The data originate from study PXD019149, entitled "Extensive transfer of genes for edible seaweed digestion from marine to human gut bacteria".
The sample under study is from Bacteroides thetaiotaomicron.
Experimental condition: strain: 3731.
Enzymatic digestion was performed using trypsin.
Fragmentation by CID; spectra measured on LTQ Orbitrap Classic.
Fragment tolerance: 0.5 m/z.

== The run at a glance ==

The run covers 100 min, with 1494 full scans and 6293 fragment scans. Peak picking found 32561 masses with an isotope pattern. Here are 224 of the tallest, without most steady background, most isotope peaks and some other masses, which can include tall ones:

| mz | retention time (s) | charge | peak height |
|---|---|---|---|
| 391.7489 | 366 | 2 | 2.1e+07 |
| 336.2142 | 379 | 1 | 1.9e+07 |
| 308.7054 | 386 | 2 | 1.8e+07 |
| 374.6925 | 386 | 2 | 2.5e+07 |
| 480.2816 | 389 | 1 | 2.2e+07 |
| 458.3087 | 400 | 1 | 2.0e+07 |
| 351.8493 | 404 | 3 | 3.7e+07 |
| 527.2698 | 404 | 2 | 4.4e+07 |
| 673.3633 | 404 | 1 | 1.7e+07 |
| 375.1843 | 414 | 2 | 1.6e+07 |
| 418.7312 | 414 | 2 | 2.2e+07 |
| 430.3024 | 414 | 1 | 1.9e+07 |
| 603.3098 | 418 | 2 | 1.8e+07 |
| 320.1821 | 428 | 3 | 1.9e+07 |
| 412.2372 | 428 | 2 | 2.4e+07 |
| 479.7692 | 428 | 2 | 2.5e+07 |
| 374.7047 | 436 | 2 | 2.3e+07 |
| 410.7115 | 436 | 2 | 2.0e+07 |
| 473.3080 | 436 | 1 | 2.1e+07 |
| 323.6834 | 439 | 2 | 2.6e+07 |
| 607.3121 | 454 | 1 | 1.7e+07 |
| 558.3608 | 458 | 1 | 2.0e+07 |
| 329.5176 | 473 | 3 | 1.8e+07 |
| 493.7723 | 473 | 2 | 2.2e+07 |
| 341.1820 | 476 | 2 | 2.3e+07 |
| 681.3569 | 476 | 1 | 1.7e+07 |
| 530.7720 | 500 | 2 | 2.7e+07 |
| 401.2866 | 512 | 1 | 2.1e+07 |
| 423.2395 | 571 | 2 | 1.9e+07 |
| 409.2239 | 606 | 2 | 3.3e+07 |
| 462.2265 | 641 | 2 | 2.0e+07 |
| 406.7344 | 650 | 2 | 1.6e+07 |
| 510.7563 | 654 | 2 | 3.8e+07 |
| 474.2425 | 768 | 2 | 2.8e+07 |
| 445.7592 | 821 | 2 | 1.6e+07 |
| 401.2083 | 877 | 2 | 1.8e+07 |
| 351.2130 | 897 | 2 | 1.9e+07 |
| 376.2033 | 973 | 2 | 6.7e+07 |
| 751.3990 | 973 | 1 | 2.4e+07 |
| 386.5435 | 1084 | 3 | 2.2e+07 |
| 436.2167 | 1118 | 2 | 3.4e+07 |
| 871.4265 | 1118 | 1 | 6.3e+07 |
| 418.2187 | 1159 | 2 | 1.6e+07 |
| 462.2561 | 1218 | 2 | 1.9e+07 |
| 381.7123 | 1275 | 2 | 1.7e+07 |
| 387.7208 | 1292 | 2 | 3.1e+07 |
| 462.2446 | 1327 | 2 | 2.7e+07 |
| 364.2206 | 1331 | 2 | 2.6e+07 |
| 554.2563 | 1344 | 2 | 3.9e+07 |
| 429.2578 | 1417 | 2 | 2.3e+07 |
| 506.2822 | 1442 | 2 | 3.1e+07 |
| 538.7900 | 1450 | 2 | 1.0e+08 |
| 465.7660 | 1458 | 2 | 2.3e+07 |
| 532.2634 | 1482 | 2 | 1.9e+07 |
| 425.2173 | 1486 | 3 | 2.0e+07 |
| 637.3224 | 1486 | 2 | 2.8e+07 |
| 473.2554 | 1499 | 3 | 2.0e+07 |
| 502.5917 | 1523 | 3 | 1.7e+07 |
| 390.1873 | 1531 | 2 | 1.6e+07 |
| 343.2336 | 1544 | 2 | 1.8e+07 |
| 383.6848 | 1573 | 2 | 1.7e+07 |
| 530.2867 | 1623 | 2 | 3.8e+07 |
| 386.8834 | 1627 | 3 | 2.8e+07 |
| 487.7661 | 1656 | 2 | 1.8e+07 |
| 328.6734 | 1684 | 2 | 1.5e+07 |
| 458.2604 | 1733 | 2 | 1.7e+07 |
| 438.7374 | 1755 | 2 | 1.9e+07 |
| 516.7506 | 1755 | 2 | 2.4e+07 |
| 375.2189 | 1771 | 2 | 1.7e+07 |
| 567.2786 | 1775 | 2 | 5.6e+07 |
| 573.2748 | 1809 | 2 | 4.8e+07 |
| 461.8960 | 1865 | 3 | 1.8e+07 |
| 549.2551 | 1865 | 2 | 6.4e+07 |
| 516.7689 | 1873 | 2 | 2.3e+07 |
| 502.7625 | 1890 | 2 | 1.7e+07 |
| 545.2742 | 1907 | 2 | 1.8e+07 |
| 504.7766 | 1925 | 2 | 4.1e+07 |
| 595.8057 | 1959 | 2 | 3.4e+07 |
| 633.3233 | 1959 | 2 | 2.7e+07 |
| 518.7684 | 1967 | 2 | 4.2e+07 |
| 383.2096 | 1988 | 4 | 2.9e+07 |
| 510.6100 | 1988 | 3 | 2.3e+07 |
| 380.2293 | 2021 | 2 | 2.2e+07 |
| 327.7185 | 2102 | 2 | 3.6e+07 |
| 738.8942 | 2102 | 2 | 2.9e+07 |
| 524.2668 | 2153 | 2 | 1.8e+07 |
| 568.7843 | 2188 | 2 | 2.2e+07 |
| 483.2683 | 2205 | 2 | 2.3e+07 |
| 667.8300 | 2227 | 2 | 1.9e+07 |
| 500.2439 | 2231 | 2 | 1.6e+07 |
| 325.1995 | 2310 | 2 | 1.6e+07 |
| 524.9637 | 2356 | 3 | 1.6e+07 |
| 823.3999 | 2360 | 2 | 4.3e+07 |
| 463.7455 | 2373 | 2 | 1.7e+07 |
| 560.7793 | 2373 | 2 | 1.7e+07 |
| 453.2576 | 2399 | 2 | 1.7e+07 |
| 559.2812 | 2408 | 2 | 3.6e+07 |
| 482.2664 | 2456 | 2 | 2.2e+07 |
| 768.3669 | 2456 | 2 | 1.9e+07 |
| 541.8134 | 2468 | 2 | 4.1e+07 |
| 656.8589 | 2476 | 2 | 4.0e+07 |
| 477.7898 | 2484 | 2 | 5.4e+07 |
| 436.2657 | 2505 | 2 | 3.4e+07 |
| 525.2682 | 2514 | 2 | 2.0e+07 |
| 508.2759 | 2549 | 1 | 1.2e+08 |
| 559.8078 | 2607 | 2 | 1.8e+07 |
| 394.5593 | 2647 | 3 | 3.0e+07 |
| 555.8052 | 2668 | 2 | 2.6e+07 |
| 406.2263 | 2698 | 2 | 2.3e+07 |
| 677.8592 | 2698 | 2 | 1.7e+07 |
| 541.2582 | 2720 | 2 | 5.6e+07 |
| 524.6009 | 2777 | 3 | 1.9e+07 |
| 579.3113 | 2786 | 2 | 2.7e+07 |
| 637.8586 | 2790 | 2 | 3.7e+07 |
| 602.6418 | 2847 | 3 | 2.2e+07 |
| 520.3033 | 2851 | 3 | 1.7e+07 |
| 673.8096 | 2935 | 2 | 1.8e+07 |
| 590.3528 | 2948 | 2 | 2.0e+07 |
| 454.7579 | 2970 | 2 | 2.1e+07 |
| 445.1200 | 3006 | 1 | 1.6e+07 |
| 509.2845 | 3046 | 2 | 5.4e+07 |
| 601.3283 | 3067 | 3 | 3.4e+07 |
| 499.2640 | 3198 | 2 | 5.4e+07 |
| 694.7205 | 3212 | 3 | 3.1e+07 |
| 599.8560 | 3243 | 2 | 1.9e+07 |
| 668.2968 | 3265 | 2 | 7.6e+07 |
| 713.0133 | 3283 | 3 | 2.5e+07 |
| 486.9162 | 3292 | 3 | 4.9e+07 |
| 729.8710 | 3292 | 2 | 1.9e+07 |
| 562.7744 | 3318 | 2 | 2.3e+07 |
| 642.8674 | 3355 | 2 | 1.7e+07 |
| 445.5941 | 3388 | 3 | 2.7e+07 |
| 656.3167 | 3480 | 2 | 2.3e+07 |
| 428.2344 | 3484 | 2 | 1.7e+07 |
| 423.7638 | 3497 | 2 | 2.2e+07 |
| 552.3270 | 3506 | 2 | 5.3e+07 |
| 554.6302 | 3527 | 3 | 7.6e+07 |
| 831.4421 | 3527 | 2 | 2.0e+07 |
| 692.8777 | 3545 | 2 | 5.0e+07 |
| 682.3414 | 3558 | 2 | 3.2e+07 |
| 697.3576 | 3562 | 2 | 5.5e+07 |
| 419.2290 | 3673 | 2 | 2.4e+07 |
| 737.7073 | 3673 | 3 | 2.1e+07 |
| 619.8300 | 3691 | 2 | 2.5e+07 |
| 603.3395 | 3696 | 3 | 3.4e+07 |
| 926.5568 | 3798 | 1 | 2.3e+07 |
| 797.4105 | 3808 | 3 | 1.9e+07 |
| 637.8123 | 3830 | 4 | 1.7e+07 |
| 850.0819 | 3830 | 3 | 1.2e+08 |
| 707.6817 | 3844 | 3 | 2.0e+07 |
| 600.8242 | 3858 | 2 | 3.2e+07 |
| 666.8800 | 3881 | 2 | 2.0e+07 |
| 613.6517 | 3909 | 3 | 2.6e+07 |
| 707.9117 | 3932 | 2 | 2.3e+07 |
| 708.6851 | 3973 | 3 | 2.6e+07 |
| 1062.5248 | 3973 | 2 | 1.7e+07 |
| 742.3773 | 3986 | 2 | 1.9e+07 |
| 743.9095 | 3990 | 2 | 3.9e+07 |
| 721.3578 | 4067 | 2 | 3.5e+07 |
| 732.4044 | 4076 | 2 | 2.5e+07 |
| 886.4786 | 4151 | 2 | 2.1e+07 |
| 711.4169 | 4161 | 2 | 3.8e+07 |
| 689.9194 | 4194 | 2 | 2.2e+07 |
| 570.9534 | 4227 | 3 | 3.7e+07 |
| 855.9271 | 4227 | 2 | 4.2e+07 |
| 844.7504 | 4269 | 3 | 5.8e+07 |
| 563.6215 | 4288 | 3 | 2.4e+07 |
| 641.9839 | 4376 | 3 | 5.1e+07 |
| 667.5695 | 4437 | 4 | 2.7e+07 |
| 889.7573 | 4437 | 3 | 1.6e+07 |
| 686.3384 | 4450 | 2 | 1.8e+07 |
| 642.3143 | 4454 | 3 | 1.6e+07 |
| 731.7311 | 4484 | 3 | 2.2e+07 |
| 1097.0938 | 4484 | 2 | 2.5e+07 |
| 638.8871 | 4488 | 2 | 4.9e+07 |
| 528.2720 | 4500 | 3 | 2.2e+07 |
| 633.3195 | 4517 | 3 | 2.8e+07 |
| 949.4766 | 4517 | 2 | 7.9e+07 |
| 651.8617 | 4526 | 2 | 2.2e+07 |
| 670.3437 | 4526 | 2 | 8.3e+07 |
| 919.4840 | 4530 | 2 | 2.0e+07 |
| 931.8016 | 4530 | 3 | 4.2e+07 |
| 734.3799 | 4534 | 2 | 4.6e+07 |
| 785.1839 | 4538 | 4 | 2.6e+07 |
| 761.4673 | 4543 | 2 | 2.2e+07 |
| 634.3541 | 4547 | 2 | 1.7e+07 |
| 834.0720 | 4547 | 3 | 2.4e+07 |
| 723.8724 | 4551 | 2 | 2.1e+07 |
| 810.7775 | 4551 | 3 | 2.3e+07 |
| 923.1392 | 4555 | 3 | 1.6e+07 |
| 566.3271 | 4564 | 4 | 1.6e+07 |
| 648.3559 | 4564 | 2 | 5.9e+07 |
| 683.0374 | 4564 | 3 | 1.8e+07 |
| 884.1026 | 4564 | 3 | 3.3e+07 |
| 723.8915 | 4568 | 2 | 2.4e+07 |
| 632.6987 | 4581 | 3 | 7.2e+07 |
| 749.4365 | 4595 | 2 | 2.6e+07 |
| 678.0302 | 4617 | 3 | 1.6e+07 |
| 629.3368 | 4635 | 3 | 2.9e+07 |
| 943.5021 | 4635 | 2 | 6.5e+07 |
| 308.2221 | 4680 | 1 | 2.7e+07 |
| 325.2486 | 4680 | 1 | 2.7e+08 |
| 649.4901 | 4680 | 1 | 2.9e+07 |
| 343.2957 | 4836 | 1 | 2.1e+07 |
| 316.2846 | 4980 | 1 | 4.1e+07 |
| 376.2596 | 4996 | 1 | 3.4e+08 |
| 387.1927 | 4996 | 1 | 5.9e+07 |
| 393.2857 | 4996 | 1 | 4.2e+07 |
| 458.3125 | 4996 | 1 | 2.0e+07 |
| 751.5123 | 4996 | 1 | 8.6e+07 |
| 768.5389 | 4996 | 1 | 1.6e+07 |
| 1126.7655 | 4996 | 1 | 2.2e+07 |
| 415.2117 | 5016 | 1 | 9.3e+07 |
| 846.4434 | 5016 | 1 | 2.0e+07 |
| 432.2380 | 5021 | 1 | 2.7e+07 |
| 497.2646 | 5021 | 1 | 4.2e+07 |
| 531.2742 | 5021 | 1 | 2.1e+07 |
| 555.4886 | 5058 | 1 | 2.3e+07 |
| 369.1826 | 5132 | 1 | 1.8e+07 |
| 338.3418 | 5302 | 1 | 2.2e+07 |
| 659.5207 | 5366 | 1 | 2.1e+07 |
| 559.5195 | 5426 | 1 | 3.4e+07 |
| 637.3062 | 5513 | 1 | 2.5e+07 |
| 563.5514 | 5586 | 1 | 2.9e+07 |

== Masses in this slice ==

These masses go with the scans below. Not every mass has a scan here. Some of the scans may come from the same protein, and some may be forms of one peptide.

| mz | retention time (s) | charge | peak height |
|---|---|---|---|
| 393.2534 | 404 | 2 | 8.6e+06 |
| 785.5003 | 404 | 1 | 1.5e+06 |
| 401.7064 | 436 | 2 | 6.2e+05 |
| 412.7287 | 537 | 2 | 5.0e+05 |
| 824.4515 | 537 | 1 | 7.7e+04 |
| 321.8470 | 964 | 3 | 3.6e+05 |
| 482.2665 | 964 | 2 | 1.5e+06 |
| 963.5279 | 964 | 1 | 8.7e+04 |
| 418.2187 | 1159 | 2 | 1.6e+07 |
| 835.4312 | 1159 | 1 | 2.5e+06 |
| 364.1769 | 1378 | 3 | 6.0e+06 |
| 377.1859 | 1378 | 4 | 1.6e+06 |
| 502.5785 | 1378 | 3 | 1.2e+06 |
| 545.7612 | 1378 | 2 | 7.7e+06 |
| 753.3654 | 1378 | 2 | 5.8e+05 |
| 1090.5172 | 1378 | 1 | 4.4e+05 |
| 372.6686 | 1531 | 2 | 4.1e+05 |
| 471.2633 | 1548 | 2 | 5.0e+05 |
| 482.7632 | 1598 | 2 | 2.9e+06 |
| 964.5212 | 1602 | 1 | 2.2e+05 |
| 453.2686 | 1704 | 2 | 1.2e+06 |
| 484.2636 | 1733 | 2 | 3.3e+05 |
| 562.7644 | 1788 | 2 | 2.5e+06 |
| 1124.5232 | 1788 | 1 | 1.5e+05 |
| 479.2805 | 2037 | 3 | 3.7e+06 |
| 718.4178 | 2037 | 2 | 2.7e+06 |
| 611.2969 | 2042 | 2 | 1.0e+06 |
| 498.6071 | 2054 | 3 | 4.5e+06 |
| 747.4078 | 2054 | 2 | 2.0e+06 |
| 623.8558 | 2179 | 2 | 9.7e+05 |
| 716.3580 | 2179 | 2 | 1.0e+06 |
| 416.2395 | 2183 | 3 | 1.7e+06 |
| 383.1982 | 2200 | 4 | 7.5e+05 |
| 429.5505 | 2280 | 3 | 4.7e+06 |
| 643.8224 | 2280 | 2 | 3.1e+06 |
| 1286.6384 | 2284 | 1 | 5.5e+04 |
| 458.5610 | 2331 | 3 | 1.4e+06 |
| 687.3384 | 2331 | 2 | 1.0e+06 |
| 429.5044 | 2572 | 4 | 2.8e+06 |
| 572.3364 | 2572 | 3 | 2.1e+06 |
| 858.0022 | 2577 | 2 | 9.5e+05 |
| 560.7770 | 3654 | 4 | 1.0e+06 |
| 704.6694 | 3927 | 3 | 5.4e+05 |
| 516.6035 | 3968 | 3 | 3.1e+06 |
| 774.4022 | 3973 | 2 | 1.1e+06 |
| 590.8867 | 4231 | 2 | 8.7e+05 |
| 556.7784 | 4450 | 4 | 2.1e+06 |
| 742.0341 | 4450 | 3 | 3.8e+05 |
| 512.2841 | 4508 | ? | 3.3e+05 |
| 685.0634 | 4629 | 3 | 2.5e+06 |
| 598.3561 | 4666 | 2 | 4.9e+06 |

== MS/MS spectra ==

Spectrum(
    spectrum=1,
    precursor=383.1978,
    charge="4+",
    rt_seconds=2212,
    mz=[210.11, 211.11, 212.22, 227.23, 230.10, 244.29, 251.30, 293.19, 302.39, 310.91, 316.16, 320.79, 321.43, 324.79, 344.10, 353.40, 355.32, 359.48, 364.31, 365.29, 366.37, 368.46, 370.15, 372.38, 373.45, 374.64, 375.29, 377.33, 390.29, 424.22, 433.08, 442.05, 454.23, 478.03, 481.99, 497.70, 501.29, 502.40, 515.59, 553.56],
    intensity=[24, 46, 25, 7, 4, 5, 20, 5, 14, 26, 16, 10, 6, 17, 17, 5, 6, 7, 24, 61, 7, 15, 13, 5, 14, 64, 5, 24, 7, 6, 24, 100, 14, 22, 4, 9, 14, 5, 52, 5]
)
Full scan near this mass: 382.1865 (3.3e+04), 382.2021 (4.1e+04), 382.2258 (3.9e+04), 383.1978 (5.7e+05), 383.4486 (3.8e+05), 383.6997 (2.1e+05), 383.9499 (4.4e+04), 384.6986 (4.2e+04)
Call: SREQFELSSYKR
Conf.: 0.99
Runners-up: none in contention
Protein: Small ribosomal subunit protein uS10 (rpsJ, Q8A475)
Fragment matches:
320.79  y5^2
377.33  y6^2
442.05  y7^2
515.59  y8^2
344.10  y8^3
244.29  b2
501.29  b4
251.30  b4^2
324.79  b5^2
502.40  b4 13C

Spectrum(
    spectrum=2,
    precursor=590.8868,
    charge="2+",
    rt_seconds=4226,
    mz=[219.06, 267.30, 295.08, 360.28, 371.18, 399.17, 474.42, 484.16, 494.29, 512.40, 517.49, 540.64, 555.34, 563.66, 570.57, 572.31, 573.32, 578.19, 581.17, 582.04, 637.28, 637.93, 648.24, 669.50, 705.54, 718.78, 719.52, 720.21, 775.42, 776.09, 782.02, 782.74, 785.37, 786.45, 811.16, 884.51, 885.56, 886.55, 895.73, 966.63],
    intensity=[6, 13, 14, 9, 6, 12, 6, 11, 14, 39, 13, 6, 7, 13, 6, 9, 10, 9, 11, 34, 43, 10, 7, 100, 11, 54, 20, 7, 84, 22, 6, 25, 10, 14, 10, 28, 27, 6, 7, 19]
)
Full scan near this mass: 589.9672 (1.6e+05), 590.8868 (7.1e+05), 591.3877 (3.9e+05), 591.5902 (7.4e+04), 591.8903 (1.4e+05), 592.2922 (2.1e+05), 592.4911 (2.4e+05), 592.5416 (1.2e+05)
Call: LTALLPAALGIK
Conf.: 0.90
Runners-up: none in contention
Protein: Carbonic anhydrase (GAN93_21920, A0A7J5JCA3)
Fragment matches:
572.31  y6
669.50  y7
782.74  y8
895.73  y9
966.63  y10
399.17  b4
512.40  b5
555.34  y6-NH3
494.29  b5-H2O
371.18  a4
582.04  p-H2O^2

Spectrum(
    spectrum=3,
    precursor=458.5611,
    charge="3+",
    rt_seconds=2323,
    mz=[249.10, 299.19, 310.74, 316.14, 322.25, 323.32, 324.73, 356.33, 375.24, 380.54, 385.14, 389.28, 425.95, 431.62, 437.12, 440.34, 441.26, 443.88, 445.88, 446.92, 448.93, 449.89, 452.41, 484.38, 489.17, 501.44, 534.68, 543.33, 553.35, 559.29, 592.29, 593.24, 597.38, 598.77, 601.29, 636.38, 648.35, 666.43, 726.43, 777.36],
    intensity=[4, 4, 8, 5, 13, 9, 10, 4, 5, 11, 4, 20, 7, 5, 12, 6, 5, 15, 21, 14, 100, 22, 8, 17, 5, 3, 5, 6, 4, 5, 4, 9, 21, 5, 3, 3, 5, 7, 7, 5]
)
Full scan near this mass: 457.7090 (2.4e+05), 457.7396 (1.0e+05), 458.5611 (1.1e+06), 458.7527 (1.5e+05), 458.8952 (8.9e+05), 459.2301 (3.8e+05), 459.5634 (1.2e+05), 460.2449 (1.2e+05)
Call: SREQFELSSYK
Conf.: 0.99
Runners-up: none in contention
Protein: Small ribosomal subunit protein uS10 (rpsJ, Q8A475)
Fragment matches:
484.38  y4
597.38  y5
299.19  y5^2
726.43  y6
648.35  b5
324.73  b5^2
777.36  b6
389.28  b6^2
445.88  b7^2

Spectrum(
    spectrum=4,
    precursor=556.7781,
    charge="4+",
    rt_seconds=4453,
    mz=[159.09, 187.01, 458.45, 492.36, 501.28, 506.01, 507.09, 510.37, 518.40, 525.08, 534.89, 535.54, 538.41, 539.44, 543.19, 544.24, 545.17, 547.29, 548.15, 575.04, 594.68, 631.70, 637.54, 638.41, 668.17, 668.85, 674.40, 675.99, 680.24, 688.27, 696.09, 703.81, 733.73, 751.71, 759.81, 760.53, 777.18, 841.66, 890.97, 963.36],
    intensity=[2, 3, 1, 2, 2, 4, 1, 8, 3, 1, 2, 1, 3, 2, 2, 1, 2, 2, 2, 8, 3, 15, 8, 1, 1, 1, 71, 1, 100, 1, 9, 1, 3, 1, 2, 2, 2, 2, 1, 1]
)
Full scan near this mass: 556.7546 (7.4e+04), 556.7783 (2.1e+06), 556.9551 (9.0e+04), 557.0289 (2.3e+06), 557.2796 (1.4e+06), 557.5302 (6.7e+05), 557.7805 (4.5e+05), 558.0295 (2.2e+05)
Call: SVQEVYQELIEDMKNDRK
Conf.: 0.99
Runners-up: none in contention
Protein: Uncharacterized protein (GAN91_24075, A0A6A2JKC0)
Fragment matches:
518.40  y8^2
575.04  y9^2
696.09  y11^2
759.81  y12^2
594.68  y14^3
637.54  y15^3
680.24  y16^3
187.01  b2
543.19  b5
631.70  y10^2 or y15-H2O^3
674.40  y16-H2O^3 or y16-NH3^3
544.24  b5 13C

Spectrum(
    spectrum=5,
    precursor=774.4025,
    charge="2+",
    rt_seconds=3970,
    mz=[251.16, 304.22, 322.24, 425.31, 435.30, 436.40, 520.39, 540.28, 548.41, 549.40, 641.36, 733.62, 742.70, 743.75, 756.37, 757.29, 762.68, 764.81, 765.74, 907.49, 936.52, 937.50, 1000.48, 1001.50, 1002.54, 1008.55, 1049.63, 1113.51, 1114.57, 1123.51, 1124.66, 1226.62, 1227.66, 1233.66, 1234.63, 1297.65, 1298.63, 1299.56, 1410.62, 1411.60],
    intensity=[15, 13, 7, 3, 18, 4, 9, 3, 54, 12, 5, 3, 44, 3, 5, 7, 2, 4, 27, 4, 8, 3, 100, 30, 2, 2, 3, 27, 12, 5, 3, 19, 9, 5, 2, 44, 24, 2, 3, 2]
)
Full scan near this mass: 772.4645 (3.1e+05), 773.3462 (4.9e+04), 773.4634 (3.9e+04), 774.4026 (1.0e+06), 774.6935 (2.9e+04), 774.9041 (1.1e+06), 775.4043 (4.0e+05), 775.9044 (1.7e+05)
Call: HLALLPYVTDM[+15.9949]MK
Conf.: 0.50
Runners-up: HLALLPYVTDMM[+15.9949]K 0.45
Protein: Small ribosomal subunit protein bS18 (rpsR, Q8A5S6)
Fragment matches under the best match:
425.31  y3
540.28  y4
641.36  y5
1000.48  y8
1113.51  y9
1226.62  y10
1297.65  y11
1410.62  y12
251.16  b2
322.24  b3
435.30  b4
548.41  b5
907.49  b8
1008.55  b9
1123.51  b10
304.22  b3-H2O
520.39  a5
765.74  p-H2O^2
436.40  b4 13C
549.40  b5 13C
1001.50  y8 13C
1114.57  y9 13C
1124.66  b10 13C
1227.66  y10 13C
1298.63  y11 13C
1411.60  y12 13C

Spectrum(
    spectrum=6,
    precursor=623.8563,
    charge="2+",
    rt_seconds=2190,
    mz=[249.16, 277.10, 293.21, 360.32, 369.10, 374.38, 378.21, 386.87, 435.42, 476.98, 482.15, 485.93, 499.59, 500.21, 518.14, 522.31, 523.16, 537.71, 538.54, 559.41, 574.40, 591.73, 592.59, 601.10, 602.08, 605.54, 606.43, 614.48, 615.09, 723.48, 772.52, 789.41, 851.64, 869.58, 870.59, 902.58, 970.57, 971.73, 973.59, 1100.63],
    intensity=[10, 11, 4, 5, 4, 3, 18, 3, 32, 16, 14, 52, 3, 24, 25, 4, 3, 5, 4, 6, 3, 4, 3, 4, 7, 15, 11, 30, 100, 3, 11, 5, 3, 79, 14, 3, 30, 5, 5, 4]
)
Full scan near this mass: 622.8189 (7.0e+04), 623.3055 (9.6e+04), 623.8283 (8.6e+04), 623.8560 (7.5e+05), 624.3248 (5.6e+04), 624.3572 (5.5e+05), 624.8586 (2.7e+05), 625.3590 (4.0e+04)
Call: YLTPPSVDVKK
Conf.: 0.99
Runners-up: none in contention
Protein: Small ribosomal subunit protein bS18 (rpsR, Q8A5S6)
Fragment matches:
374.38  y3
772.52  y7
386.87  y7^2
869.58  y8
435.42  y8^2
970.57  y9
485.93  y9^2
277.10  b2
378.21  b3
1100.63  b10
851.64  y8-H2O
476.98  y9-H2O^2
360.32  b3-H2O
249.16  a2
615.09  p-H2O^2
870.59  y8 13C
971.73  y9 13C

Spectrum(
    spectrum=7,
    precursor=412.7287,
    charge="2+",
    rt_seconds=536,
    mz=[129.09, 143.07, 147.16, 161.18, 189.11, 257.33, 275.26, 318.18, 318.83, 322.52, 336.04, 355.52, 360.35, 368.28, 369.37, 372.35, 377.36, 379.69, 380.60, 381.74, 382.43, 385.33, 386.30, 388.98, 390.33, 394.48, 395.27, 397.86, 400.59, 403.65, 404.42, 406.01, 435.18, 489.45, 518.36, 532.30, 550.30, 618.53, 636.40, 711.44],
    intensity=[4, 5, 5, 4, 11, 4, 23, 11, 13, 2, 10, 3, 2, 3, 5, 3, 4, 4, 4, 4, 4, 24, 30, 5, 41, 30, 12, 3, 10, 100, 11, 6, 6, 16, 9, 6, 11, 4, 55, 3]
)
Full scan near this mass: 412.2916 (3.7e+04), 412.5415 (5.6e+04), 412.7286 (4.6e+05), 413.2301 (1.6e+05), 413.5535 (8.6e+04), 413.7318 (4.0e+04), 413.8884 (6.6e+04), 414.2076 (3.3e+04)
Call: STFVN[+0.9840]KK
Conf.: 0.99
Runners-up: none in contention
Protein: Small ribosomal subunit protein uS10 (rpsJ, Q8A475)
Fragment matches:
147.16  y1
275.26  y2
390.33  y3
489.45  y4
636.40  y5
318.83  y5^2
369.37  y6^2
189.11  b2
435.18  b4
550.30  b5
129.09  y1-H2O
257.33  y2-H2O
372.35  y3-H2O
318.18  b3-H2O
532.30  b5-H2O
161.18  a2
403.65  p-H2O^2

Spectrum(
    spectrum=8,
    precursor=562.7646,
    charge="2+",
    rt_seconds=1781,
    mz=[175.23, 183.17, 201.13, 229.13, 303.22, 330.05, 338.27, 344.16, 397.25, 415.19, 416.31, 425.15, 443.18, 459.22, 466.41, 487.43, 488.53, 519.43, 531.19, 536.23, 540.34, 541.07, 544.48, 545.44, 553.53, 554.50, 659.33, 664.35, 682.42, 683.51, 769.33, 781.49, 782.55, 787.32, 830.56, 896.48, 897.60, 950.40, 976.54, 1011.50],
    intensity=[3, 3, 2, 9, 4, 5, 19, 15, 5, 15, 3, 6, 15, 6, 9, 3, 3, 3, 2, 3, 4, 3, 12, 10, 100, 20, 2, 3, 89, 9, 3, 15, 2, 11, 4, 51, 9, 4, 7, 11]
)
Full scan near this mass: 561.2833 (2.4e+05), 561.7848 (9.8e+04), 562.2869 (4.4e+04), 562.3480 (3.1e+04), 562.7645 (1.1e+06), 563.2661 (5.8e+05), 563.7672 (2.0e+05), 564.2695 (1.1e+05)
Call: IDDVESQYR
Conf.: 0.99
Runners-up: none in contention
Protein: Uncharacterized protein (GAN91_24075, A0A6A2JKC0)
Fragment matches:
175.23  y1
338.27  y2
466.41  y3
682.42  y5
781.49  y6
896.48  y7
1011.50  y8
229.13  b2
344.16  b3
443.18  b4
659.33  b6
787.32  b7
950.40  b8
536.23  y4-NH3
664.35  y5-H2O
425.15  b4-H2O
769.33  b7-H2O
201.13  a2
415.19  a4
683.51  y5 13C
782.55  y6 13C
897.60  y7 13C

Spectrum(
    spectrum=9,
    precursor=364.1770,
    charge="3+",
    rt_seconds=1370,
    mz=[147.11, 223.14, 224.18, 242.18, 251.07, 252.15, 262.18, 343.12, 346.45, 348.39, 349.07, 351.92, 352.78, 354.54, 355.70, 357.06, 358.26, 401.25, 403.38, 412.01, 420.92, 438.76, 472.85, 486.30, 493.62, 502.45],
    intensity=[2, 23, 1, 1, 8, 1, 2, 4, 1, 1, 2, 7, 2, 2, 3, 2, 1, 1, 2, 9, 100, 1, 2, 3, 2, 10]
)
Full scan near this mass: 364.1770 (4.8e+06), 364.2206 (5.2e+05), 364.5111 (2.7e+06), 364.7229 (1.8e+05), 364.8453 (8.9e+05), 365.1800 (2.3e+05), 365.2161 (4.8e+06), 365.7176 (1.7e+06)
Call: SYDHNLVDK
Conf.: 0.99
Runners-up: none in contention
Protein: Small ribosomal subunit protein uS10 (rpsJ, Q8A475)
Fragment matches:
262.18  y2
420.92  y7^2
502.45  y8^2
251.07  b2
343.12  y3-H2O
223.14  a2
412.01  y7-H2O^2 or y7-NH3^2

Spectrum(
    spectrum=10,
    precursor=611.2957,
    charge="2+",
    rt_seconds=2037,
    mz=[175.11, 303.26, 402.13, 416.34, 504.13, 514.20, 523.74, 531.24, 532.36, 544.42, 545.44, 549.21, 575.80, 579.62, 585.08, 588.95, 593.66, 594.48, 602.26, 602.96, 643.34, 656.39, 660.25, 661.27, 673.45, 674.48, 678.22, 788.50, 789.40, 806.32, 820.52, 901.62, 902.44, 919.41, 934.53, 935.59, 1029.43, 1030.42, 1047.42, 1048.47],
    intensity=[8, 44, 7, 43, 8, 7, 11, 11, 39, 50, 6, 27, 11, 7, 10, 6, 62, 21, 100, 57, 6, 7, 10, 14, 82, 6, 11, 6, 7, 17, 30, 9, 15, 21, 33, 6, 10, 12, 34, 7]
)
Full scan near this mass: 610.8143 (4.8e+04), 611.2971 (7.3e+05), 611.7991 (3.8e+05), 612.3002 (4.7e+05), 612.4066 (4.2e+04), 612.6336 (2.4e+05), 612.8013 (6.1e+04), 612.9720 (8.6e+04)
Call: ASENFEQLQR
Conf.: 0.99
Runners-up: none in contention
Protein: LemA family protein (GAN93_18655, A0A7J5JEF1)
Fragment matches:
175.11  y1
303.26  y2
416.34  y3
544.42  y4
673.45  y5
820.52  y6
934.53  y7
532.36  y8^2
575.80  y9^2
402.13  b4
549.21  b5
678.22  b6
806.32  b7
919.41  b8
1047.42  b9
656.39  y5-NH3
531.24  b5-H2O
660.25  b6-H2O
661.27  b6-NH3
788.50  b7-H2O
789.40  b7-NH3
902.44  b8-NH3
1029.43  b9-H2O
1030.42  b9-NH3
602.26  p-H2O^2
545.44  y4 13C
674.48  y5 13C
935.59  y7 13C
1048.47  b9 13C

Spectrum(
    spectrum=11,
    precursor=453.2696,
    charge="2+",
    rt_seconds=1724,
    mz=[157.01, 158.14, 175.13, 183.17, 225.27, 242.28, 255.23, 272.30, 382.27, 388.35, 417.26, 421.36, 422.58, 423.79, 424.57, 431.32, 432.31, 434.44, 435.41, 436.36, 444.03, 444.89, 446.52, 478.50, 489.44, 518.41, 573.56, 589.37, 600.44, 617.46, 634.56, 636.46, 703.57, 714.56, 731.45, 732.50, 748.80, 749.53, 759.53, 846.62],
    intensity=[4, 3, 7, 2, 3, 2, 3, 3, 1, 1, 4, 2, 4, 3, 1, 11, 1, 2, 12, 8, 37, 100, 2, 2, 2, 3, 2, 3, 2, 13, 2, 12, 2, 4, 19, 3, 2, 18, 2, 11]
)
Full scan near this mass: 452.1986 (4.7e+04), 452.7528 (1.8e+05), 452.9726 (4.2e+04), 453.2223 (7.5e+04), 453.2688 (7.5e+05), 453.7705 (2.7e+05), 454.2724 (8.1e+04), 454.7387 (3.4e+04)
Call: none found

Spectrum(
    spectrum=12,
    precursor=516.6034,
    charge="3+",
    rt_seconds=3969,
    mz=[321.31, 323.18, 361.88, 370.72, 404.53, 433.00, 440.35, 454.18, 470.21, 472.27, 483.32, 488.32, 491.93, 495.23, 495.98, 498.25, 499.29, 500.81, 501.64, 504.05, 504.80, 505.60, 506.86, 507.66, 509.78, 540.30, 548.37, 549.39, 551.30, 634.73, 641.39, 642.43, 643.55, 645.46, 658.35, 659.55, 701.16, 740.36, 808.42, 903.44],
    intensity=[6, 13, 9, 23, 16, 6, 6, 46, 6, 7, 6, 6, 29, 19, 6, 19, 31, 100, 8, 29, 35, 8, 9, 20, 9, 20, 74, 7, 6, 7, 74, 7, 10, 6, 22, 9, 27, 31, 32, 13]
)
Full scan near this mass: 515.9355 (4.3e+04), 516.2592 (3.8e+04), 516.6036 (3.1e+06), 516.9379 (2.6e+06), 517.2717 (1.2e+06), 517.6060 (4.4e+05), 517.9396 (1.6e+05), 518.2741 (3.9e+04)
Call: HLALLPYVTDM[+15.9949]MK
Conf.: 0.55
Runners-up: HLALLPYVTDMM[+15.9949]K 0.45
Protein: Small ribosomal subunit protein bS18 (rpsR, Q8A5S6)
Fragment matches under the best match:
540.30  y4
641.39  y5
321.31  y5^2
740.36  y6
370.72  y6^2
903.44  y7
500.81  y8^2
548.37  b5
645.46  b6
323.18  b6^2
808.42  b7
454.18  b8^2
504.80  b9^2
361.88  y6-H2O^2
491.93  y8-H2O^2
495.98  b9-H2O^2
549.39  b5 13C
642.43  y5 13C

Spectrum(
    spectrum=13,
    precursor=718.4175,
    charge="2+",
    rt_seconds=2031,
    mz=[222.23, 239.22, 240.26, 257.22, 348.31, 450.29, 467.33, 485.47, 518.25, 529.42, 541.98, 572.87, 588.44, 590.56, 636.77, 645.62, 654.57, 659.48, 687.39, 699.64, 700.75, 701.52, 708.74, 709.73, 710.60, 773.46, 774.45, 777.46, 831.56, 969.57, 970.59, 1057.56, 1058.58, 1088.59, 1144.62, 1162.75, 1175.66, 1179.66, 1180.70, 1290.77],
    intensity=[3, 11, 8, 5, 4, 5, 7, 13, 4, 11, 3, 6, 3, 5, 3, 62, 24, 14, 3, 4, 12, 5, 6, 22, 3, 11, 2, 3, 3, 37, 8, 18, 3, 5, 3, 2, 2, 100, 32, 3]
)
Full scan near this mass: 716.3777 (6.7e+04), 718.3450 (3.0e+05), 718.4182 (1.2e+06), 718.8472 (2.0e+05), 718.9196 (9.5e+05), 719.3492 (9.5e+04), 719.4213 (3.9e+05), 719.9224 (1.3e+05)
Call: KQPLPVNPTLSNK
Conf.: 0.99
Runners-up: none in contention
Protein: Uncharacterized protein (GAN91_24070, A0A6A2JLD3)
Fragment matches:
348.31  y3
659.48  y6
773.46  y7
969.57  y9
485.47  y9^2
541.98  y10^2
1179.66  y11
590.56  y11^2
654.57  y12^2
257.22  b2
467.33  b4
777.46  b7
1088.59  b10
1175.66  b11
588.44  b11^2
1162.75  y11-NH3
1290.77  y12-NH3
239.22  b2-H2O
450.29  b4-NH3
645.62  b12^2 or y12-H2O^2
709.73  p-H2O^2
774.45  y7 13C
970.59  y9 13C
1180.70  y11 13C

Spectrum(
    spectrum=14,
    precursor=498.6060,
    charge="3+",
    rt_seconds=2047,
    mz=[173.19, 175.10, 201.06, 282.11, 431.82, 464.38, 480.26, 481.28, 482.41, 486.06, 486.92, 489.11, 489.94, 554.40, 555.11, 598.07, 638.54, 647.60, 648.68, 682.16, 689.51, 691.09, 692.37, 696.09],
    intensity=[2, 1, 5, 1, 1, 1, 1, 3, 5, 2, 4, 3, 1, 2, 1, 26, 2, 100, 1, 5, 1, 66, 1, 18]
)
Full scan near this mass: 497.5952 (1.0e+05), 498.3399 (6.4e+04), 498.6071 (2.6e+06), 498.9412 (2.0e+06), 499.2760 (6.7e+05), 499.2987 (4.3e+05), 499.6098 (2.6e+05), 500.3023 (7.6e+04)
Call: ISVSTTTASEELKK
Conf.: 0.90
Runners-up: none in contention
Protein: Uncharacterized protein (GAN91_24070, A0A6A2JLD3)
Fragment matches:
554.40  y10^2
598.07  y11^2
647.60  y12^2
691.09  y13^2
201.06  b2
489.11  b10^2

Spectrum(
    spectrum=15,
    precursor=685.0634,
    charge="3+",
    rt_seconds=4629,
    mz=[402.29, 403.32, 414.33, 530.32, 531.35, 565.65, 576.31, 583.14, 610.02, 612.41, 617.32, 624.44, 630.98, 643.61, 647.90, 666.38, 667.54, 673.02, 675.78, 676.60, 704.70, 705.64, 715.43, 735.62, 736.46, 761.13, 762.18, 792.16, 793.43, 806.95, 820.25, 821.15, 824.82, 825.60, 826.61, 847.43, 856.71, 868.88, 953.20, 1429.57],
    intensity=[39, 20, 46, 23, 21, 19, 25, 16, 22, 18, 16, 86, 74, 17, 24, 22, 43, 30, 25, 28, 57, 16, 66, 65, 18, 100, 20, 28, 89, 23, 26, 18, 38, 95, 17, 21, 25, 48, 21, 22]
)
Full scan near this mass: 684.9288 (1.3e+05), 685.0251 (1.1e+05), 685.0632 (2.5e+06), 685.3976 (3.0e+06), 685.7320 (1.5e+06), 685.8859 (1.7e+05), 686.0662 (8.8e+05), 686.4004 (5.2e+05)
Call: VLEVPVGVFFDNIPIPGIK
Conf.: 0.90
Runners-up: none in contention
Protein: Helix-turn-helix (ERS852557_01712, A0A174R9L7)
Fragment matches:
414.33  y4
624.44  y6
630.98  y11^2
806.95  y15^2
856.71  y16^2
793.43  b8
1429.57  b13
715.43  b13^2
820.25  b15^2
868.88  b16^2
666.38  a7

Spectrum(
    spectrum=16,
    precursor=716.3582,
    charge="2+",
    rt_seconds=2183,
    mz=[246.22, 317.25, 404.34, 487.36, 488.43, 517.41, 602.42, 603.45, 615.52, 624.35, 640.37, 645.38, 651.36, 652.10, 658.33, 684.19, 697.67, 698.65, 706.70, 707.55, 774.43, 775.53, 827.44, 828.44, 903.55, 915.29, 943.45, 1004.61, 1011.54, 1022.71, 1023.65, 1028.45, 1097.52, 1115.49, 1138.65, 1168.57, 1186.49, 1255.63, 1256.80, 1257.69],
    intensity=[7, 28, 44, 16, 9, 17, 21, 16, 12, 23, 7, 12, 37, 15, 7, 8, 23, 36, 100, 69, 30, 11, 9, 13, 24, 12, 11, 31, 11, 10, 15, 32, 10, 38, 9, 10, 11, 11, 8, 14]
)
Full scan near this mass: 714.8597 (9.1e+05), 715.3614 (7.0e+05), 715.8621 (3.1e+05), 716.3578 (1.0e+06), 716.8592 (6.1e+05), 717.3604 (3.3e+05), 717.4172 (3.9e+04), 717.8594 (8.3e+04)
Call: ALNETEEQLSAAR
Conf.: 0.99
Runners-up: none in contention
Protein: LemA family protein (GAN93_18655, A0A7J5JEF1)
Fragment matches:
246.22  y2
317.25  y3
404.34  y4
517.41  y5
645.38  y6
774.43  y7
903.55  y8
1004.61  y9
624.35  y11^2
658.33  b6
1028.45  b9
1115.49  b10
1186.49  b11
1257.69  b12
615.52  y11-H2O^2
640.37  b6-H2O
1011.54  b9-NH3
1097.52  b10-H2O
1168.57  b11-H2O
775.53  y7 13C

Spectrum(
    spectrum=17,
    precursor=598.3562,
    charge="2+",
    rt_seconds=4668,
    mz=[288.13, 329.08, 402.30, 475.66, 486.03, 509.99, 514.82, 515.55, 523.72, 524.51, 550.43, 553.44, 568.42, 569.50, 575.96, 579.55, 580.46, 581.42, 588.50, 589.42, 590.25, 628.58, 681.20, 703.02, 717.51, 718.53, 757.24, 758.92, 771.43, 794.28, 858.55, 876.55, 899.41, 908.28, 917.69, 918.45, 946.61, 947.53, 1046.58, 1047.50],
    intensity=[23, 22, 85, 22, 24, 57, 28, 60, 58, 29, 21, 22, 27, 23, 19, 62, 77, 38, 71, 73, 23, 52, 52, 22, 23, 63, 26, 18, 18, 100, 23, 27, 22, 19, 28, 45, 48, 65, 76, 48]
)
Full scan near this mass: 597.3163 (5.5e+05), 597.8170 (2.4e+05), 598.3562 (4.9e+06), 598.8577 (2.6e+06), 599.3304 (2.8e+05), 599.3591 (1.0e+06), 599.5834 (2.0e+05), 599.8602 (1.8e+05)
Call: [-17.0265]-QLLTELLNLR
Conf.: 0.99
Runners-up: none in contention
Protein: Uncharacterized protein (GAN91_24070, A0A6A2JLD3)
Fragment matches:
288.13  y2
402.30  y3
515.55  y4
628.58  y5
858.55  y7
568.42  b5
550.43  b5-H2O
589.42  p-H2O^2

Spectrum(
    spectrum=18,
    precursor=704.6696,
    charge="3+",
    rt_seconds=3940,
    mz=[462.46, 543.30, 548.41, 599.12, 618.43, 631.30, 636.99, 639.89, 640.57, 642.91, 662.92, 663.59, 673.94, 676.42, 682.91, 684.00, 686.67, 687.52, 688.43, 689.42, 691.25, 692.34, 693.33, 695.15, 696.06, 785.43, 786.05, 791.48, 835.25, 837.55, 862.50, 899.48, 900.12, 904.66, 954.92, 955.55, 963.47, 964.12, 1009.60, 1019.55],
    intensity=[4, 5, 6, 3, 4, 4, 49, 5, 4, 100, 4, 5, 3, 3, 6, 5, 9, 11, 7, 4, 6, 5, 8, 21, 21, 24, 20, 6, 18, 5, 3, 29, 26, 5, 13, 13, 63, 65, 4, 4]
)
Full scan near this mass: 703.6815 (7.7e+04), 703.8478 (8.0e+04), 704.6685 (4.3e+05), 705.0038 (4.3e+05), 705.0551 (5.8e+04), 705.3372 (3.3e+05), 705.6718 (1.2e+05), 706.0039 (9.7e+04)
Relative to scan 4, this peptide measures about 112.10 Da lighter. Shared peaks include scan 4's b5. Shifted by that mass, divided by the ion's charge: scan 4's y11^2 to 639.89 (y10^2 here), y16^3 to 642.91 (y15^3 here).
Call: SVQEVYQELIEDM[+15.9949]KNDR
Conf.: 0.90
Runners-up: none in contention
Protein: Uncharacterized protein (GAN91_24075, A0A6A2JKC0)
Fragment matches:
639.89  y10^2
785.43  y12^2
835.25  y13^2
899.48  y14^2
642.91  y15^3
543.30  b5
954.92  y15-NH3^2 or y15-H2O^2
963.47  b8 or y15^2

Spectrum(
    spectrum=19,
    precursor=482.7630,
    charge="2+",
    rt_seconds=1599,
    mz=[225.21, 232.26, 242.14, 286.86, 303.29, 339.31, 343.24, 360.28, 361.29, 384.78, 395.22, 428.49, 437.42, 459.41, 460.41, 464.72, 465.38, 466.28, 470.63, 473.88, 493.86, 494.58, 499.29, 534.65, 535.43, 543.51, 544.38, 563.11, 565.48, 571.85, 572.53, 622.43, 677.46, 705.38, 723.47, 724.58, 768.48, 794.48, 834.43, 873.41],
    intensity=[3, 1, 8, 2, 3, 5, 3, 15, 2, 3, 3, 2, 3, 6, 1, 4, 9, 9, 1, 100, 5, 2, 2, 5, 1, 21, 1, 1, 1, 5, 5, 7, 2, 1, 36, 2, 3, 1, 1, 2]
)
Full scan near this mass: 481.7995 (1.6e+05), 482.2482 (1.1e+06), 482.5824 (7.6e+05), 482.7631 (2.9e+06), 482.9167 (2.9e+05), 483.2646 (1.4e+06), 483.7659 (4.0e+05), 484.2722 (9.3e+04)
Call: LQTGVAYGR
Conf.: 0.99
Runners-up: none in contention
Protein: Uncharacterized protein (GAN91_24070, A0A6A2JLD3)
Fragment matches:
395.22  y3
466.28  y4
622.43  y6
723.47  y7
242.14  b2
343.24  b3
499.29  b5
225.21  b2-NH3
473.88  p-H2O^2
724.58  y7 13C

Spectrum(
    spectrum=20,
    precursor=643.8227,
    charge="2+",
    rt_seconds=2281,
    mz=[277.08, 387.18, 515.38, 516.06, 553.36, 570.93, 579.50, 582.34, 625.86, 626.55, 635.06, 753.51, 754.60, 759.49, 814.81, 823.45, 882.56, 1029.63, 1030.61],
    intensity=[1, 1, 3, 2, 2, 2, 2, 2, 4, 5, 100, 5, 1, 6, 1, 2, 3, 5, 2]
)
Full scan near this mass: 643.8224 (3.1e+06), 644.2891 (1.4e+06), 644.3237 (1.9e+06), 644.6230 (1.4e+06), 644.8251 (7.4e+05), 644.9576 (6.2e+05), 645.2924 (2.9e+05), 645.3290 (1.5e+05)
Call: EQFELSSYKR
Conf.: 0.99
Runners-up: none in contention
Protein: Small ribosomal subunit protein uS10 (rpsJ, Q8A475)
Fragment matches:
553.36  y4
753.51  y6
882.56  y7
1029.63  y8
515.38  y8^2
579.50  y9^2
387.18  b3-H2O
635.06  p-H2O^2
754.60  y6 13C
1030.61  y8 13C

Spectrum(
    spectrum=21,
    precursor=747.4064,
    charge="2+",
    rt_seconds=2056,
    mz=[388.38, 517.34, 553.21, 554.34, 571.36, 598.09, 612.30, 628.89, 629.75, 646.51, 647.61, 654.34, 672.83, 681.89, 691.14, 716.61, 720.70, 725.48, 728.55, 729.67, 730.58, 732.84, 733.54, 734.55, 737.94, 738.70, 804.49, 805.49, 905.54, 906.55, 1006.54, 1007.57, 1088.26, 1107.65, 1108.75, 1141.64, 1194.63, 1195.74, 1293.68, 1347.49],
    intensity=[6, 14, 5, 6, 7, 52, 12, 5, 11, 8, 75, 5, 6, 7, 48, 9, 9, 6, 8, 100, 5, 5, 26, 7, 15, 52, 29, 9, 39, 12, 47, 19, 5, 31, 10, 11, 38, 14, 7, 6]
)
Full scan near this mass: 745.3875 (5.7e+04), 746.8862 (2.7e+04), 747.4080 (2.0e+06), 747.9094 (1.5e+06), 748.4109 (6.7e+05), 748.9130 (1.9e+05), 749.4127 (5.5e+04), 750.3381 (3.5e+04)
The same neutral mass as scan 14, in a different charge state and at about the same time. The peaks in common include scan 14's y10^2, y11^2, y12^2 and y13^2.
Call: ISVSTTTASEELKK
Conf.: 0.99
Runners-up: none in contention
Protein: Uncharacterized protein (GAN91_24070, A0A6A2JLD3)
Fragment matches:
388.38  y3
517.34  y4
646.51  y5
733.54  y6
804.49  y7
905.54  y8
1006.54  y9
1107.65  y10
554.34  y10^2
1194.63  y11
598.09  y11^2
1293.68  y12
647.61  y12^2
691.14  y13^2
681.89  y13-H2O^2
571.36  b6-H2O
738.70  p-H2O^2
734.55  y6 13C
805.49  y7 13C
906.55  y8 13C
1007.57  y9 13C
1108.75  y10 13C
1195.74  y11 13C

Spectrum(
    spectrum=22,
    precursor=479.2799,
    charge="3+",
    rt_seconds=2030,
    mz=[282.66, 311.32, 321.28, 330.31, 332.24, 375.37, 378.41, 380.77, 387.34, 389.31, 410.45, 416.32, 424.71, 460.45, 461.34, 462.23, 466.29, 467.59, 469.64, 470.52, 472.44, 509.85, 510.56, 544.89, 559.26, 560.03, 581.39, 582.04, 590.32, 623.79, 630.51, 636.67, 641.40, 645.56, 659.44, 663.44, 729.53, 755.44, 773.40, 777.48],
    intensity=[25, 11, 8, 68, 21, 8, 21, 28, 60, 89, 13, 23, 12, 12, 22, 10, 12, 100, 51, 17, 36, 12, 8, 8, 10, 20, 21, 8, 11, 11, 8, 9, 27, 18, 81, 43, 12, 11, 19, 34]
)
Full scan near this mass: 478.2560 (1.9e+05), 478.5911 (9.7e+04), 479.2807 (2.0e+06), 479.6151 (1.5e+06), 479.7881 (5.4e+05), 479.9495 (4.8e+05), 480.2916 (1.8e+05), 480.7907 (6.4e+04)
The same neutral mass as scan 13, at another charge and at about the same time. Recurring here: scan 13's b7, y6, y7 and y11^2.
Call: KQPLPVNPTLSNK
Conf.: 0.99
Runners-up: none in contention
Protein: Uncharacterized protein (GAN91_24070, A0A6A2JLD3)
Fragment matches:
461.34  y4
659.44  y6
330.31  y6^2
773.40  y7
387.34  y7^2
590.32  y11^2
663.44  b6
332.24  b6^2
777.48  b7
389.31  b7^2
544.89  b10^2
321.28  y6-H2O^2
645.56  b12^2 or y12-H2O^2

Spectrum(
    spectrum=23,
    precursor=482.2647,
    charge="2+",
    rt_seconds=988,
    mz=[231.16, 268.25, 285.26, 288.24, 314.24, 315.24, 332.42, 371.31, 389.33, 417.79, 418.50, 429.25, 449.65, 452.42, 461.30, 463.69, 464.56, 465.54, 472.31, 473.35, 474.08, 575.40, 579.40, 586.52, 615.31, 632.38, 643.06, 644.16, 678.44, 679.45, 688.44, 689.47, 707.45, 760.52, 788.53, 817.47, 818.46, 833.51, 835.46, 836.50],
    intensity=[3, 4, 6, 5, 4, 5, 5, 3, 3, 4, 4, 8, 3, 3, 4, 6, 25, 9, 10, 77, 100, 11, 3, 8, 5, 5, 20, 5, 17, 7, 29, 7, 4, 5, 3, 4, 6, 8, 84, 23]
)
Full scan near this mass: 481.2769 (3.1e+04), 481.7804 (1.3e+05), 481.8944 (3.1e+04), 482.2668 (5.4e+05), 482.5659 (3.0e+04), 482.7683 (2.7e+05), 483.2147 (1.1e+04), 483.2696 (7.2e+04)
Call: KFLNEQGK
Conf.: 0.99
Runners-up: none in contention
Protein: Small ribosomal subunit protein bS18 (rpsR, Q8A5S6)
Fragment matches:
332.42  y3
461.30  y4
231.16  y4^2
575.40  y5
288.24  y5^2
688.44  y6
835.46  y7
389.33  b3
632.38  b5
760.52  b6
314.24  y3-H2O
315.24  y3-NH3
818.46  y7-NH3
371.31  b3-H2O
615.31  b5-NH3
473.35  p-H2O^2
689.47  y6 13C
836.50  y7 13C

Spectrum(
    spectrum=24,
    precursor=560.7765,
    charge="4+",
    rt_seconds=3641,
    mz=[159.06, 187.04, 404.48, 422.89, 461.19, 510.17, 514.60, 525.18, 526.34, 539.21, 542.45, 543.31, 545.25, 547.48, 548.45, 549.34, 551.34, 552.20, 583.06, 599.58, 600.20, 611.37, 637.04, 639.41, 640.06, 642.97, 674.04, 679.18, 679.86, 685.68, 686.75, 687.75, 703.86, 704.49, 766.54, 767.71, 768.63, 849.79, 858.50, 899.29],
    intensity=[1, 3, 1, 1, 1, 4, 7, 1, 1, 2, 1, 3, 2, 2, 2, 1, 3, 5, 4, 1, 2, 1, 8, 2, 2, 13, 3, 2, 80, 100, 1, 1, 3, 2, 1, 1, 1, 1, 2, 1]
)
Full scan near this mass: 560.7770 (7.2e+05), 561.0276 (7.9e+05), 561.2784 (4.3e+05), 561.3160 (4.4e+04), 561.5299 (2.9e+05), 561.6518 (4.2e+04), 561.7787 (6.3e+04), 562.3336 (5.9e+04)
Compared with scan 4, the neutral mass is about 15.99 Da heavier. The peaks in common include that scan's b2 and b5. Shifted by that mass, divided by the ion's charge: that scan's y9^2 to 583.06, y11^2 to 703.86, y15^3 to 642.97, y16^3 to 685.68.
Call: SVQEVYQELIEDM[+15.9949]KNDRK
Conf.: 0.99
Runners-up: none in contention
Protein: Uncharacterized protein (GAN91_24075, A0A6A2JKC0)
Fragment matches:
583.06  y9^2
703.86  y11^2
642.97  y15^3
685.68  y16^3
187.04  b2
543.31  b5

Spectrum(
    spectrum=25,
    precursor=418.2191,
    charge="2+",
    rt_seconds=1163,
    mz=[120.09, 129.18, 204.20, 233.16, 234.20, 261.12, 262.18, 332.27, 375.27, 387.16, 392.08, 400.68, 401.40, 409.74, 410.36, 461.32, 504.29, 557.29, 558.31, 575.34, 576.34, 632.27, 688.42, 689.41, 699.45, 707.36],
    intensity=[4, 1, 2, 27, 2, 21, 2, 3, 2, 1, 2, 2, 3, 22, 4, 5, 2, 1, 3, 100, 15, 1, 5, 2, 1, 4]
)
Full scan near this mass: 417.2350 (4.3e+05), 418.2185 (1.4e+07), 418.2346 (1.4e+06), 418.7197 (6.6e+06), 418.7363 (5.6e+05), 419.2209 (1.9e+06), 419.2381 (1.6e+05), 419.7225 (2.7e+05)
Against scan 23, the neutral mass is about 128.09 Da lighter. The peaks in common include that scan's y3, y4, y5 and y6. Shifted by that mass: that scan's b3 to 261.12 (b2 here), b5 to 504.29 (b4 here).
Call: FLNEQGK
Conf.: 0.99
Runners-up: none in contention
Protein: Small ribosomal subunit protein bS18 (rpsR, Q8A5S6)
Fragment matches:
204.20  y2
332.27  y3
461.32  y4
575.34  y5
688.42  y6
261.12  b2
375.27  b3
504.29  b4
129.18  y1-H2O
557.29  y5-H2O
558.31  y5-NH3
233.16  a2
576.34  y5 13C

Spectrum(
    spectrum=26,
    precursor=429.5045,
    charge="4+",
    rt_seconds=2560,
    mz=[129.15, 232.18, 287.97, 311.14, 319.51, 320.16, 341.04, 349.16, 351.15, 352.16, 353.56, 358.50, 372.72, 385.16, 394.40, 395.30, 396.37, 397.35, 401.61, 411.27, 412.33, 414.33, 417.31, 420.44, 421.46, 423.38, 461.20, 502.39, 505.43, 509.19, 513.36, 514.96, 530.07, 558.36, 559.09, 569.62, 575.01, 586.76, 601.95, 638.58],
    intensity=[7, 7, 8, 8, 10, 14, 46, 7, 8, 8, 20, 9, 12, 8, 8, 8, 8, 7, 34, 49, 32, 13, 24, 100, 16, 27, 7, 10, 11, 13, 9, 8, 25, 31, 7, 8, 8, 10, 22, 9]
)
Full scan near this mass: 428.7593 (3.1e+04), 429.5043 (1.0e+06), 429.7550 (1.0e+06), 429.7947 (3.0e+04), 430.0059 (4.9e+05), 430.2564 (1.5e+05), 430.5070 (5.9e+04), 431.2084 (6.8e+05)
Call: ATGAIVSGPIPLPTHKR
Conf.: 0.90
Runners-up: none in contention
Protein: Small ribosomal subunit protein uS10 (rpsJ, Q8A475)
Fragment matches:
530.07  y9^2
558.36  y10^2
601.95  y11^2
401.61  y11^3
414.33  b5
513.36  b6
423.38  y3-NH3
396.37  b5-H2O
320.16  b8-H2O^2 or y5^2
638.58  y5 or b14^2

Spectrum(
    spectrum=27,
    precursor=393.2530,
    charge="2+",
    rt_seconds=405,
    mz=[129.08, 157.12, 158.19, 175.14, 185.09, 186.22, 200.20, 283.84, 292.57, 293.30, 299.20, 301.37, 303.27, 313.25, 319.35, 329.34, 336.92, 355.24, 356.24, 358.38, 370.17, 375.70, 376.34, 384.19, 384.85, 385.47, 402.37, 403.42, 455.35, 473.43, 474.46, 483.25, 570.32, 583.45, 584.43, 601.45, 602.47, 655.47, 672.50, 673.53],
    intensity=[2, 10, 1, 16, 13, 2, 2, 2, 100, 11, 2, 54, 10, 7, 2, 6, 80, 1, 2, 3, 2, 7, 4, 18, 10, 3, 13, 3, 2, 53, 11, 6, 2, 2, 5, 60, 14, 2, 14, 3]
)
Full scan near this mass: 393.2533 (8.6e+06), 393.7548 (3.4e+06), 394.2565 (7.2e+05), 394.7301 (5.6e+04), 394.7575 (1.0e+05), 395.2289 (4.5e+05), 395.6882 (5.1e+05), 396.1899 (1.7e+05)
Call: IAQAVKR
Conf.: 0.99
Runners-up: none in contention
Protein: Small ribosomal subunit protein bS18 (rpsR, Q8A5S6)
Fragment matches:
175.14  y1
303.27  y2
402.37  y3
473.43  y4
601.45  y5
301.37  y5^2
672.50  y6
336.92  y6^2
185.09  b2
313.25  b3
483.25  b5
584.43  y5-NH3
655.47  y6-NH3
356.24  a4
157.12  y1-H2O or a2
403.42  y3 13C
474.46  y4 13C
602.47  y5 13C
673.53  y6 13C

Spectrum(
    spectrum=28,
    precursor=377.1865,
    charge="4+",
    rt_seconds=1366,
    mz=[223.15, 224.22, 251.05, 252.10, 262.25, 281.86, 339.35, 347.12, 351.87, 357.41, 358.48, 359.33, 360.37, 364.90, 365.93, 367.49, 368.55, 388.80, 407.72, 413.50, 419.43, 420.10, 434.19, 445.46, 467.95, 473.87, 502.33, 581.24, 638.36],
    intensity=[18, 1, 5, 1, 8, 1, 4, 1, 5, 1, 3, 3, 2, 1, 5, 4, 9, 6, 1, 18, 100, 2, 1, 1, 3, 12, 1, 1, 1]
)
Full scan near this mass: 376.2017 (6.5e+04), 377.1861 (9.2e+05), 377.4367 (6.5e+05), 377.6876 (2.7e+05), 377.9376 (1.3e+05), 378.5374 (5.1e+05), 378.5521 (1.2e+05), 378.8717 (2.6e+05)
Call: SYDHNLVDKSAEK
Conf.: 0.99
Runners-up: none in contention
Protein: Small ribosomal subunit protein uS10 (rpsJ, Q8A475)
Fragment matches:
339.35  y6^2
388.80  y7^2
419.43  y11^3
473.87  y12^3
251.05  b2
223.15  a2
413.50  y11-H2O^3 or y11-NH3^3

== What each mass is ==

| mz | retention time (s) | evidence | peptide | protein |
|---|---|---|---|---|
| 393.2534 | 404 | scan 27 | IAQAVKR | rpsR |
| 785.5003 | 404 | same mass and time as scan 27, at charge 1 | IAQAVKR | rpsR |
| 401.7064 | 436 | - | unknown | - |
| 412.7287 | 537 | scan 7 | STFVN[+0.9840]KK | rpsJ |
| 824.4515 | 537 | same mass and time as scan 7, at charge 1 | STFVN[+0.9840]KK | rpsJ |
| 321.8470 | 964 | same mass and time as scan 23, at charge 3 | KFLNEQGK | rpsR |
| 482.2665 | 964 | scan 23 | KFLNEQGK | rpsR |
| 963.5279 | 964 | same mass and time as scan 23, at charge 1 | KFLNEQGK | rpsR |
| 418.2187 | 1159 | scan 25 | FLNEQGK | rpsR |
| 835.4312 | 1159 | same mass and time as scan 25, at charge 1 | FLNEQGK | rpsR |
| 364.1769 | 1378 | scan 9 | SYDHNLVDK | rpsJ |
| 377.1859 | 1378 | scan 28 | SYDHNLVDKSAEK | rpsJ |
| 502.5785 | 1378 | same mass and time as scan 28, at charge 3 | SYDHNLVDKSAEK | rpsJ |
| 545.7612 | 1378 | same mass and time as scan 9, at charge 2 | SYDHNLVDK | rpsJ |
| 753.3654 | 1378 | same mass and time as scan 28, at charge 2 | SYDHNLVDKSAEK | rpsJ |
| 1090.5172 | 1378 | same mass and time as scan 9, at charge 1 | SYDHNLVDK | rpsJ |
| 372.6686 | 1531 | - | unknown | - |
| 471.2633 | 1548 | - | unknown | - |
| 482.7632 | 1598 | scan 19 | LQTGVAYGR | Uncharacterized protein (A0A6A2JLD3) |
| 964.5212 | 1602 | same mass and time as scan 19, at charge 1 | LQTGVAYGR | Uncharacterized protein (A0A6A2JLD3) |
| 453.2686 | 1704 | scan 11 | unknown | - |
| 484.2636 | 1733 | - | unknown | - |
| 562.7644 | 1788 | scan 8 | IDDVESQYR | Uncharacterized protein (A0A6A2JKC0) |
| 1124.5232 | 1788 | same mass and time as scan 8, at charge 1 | IDDVESQYR | Uncharacterized protein (A0A6A2JKC0) |
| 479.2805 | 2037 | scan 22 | KQPLPVNPTLSNK | Uncharacterized protein (A0A6A2JLD3) |
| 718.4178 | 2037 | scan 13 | KQPLPVNPTLSNK | Uncharacterized protein (A0A6A2JLD3) |
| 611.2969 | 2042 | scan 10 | ASENFEQLQR | LemA family protein (A0A7J5JEF1) |
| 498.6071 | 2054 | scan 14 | ISVSTTTASEELKK | Uncharacterized protein (A0A6A2JLD3) |
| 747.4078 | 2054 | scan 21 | ISVSTTTASEELKK | Uncharacterized protein (A0A6A2JLD3) |
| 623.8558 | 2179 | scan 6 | YLTPPSVDVKK | rpsR |
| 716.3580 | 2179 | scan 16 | ALNETEEQLSAAR | LemA family protein (A0A7J5JEF1) |
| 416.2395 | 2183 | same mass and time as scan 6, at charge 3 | YLTPPSVDVKK | rpsR |
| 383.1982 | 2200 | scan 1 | SREQFELSSYKR | rpsJ |
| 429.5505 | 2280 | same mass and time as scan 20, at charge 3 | EQFELSSYKR | rpsJ |
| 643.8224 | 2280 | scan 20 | EQFELSSYKR | rpsJ |
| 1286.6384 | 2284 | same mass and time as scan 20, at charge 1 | EQFELSSYKR | rpsJ |
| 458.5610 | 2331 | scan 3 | SREQFELSSYK | rpsJ |
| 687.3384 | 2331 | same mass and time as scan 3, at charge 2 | SREQFELSSYK | rpsJ |
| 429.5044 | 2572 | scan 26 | ATGAIVSGPIPLPTHKR | rpsJ |
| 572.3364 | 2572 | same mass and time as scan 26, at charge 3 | ATGAIVSGPIPLPTHKR | rpsJ |
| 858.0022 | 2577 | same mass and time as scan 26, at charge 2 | ATGAIVSGPIPLPTHKR | rpsJ |
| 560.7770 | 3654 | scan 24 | SVQEVYQELIEDM[+15.9949]KNDRK | Uncharacterized protein (A0A6A2JKC0) |
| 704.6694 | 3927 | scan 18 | SVQEVYQELIEDM[+15.9949]KNDR | Uncharacterized protein (A0A6A2JKC0) |
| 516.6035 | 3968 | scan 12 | HLALLPYVTDM[+15.9949]MK (site uncertain) | rpsR |
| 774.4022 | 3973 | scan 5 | HLALLPYVTDM[+15.9949]MK (site uncertain) | rpsR |
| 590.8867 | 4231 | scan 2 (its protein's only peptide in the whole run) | LTALLPAALGIK | Carbonic anhydrase (A0A7J5JCA3) (rests on one peptide) |
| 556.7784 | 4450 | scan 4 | SVQEVYQELIEDMKNDRK | Uncharacterized protein (A0A6A2JKC0) |
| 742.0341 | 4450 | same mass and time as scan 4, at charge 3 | SVQEVYQELIEDMKNDRK | Uncharacterized protein (A0A6A2JKC0) |
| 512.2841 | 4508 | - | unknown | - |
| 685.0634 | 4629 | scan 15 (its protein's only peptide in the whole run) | VLEVPVGVFFDNIPIPGIK | Helix-turn-helix (A0A174R9L7) (rests on one peptide) |
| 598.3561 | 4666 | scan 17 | [-17.0265]-QLLTELLNLR | Uncharacterized protein (A0A6A2JLD3) |

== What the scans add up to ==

- Scans 1, 3, 7, 9, 20, 26 and 28: 7 peptides of Small ribosomal subunit protein uS10 (rpsJ, Q8A475). These scans cover residues 11-23, 30-46 and 53-71 of its 101 residues.
- Scans 4, 8, 18 and 24: 3 peptides of Uncharacterized protein (GAN91_24075, A0A6A2JKC0). These scans cover residues 38-55 and 61-69 of its 114 residues.
- Scans 5, 6, 12, 23, 25 and 27: 5 peptides of Small ribosomal subunit protein bS18 (rpsR, Q8A5S6). These scans cover residues 11-21, 45-52, 69-75 and 78-90 of its 90 residues.
- Scans 10 and 16: 2 peptides of LemA family protein (GAN93_18655, A0A7J5JEF1). These scans cover residues 172-194 of its 246 residues.
- Scans 13, 14, 17, 19, 21 and 22: 4 peptides of Uncharacterized protein (GAN91_24070, A0A6A2JLD3). These scans cover residues 40-49, 69-82, 113-125 and 132-140 of its 141 residues.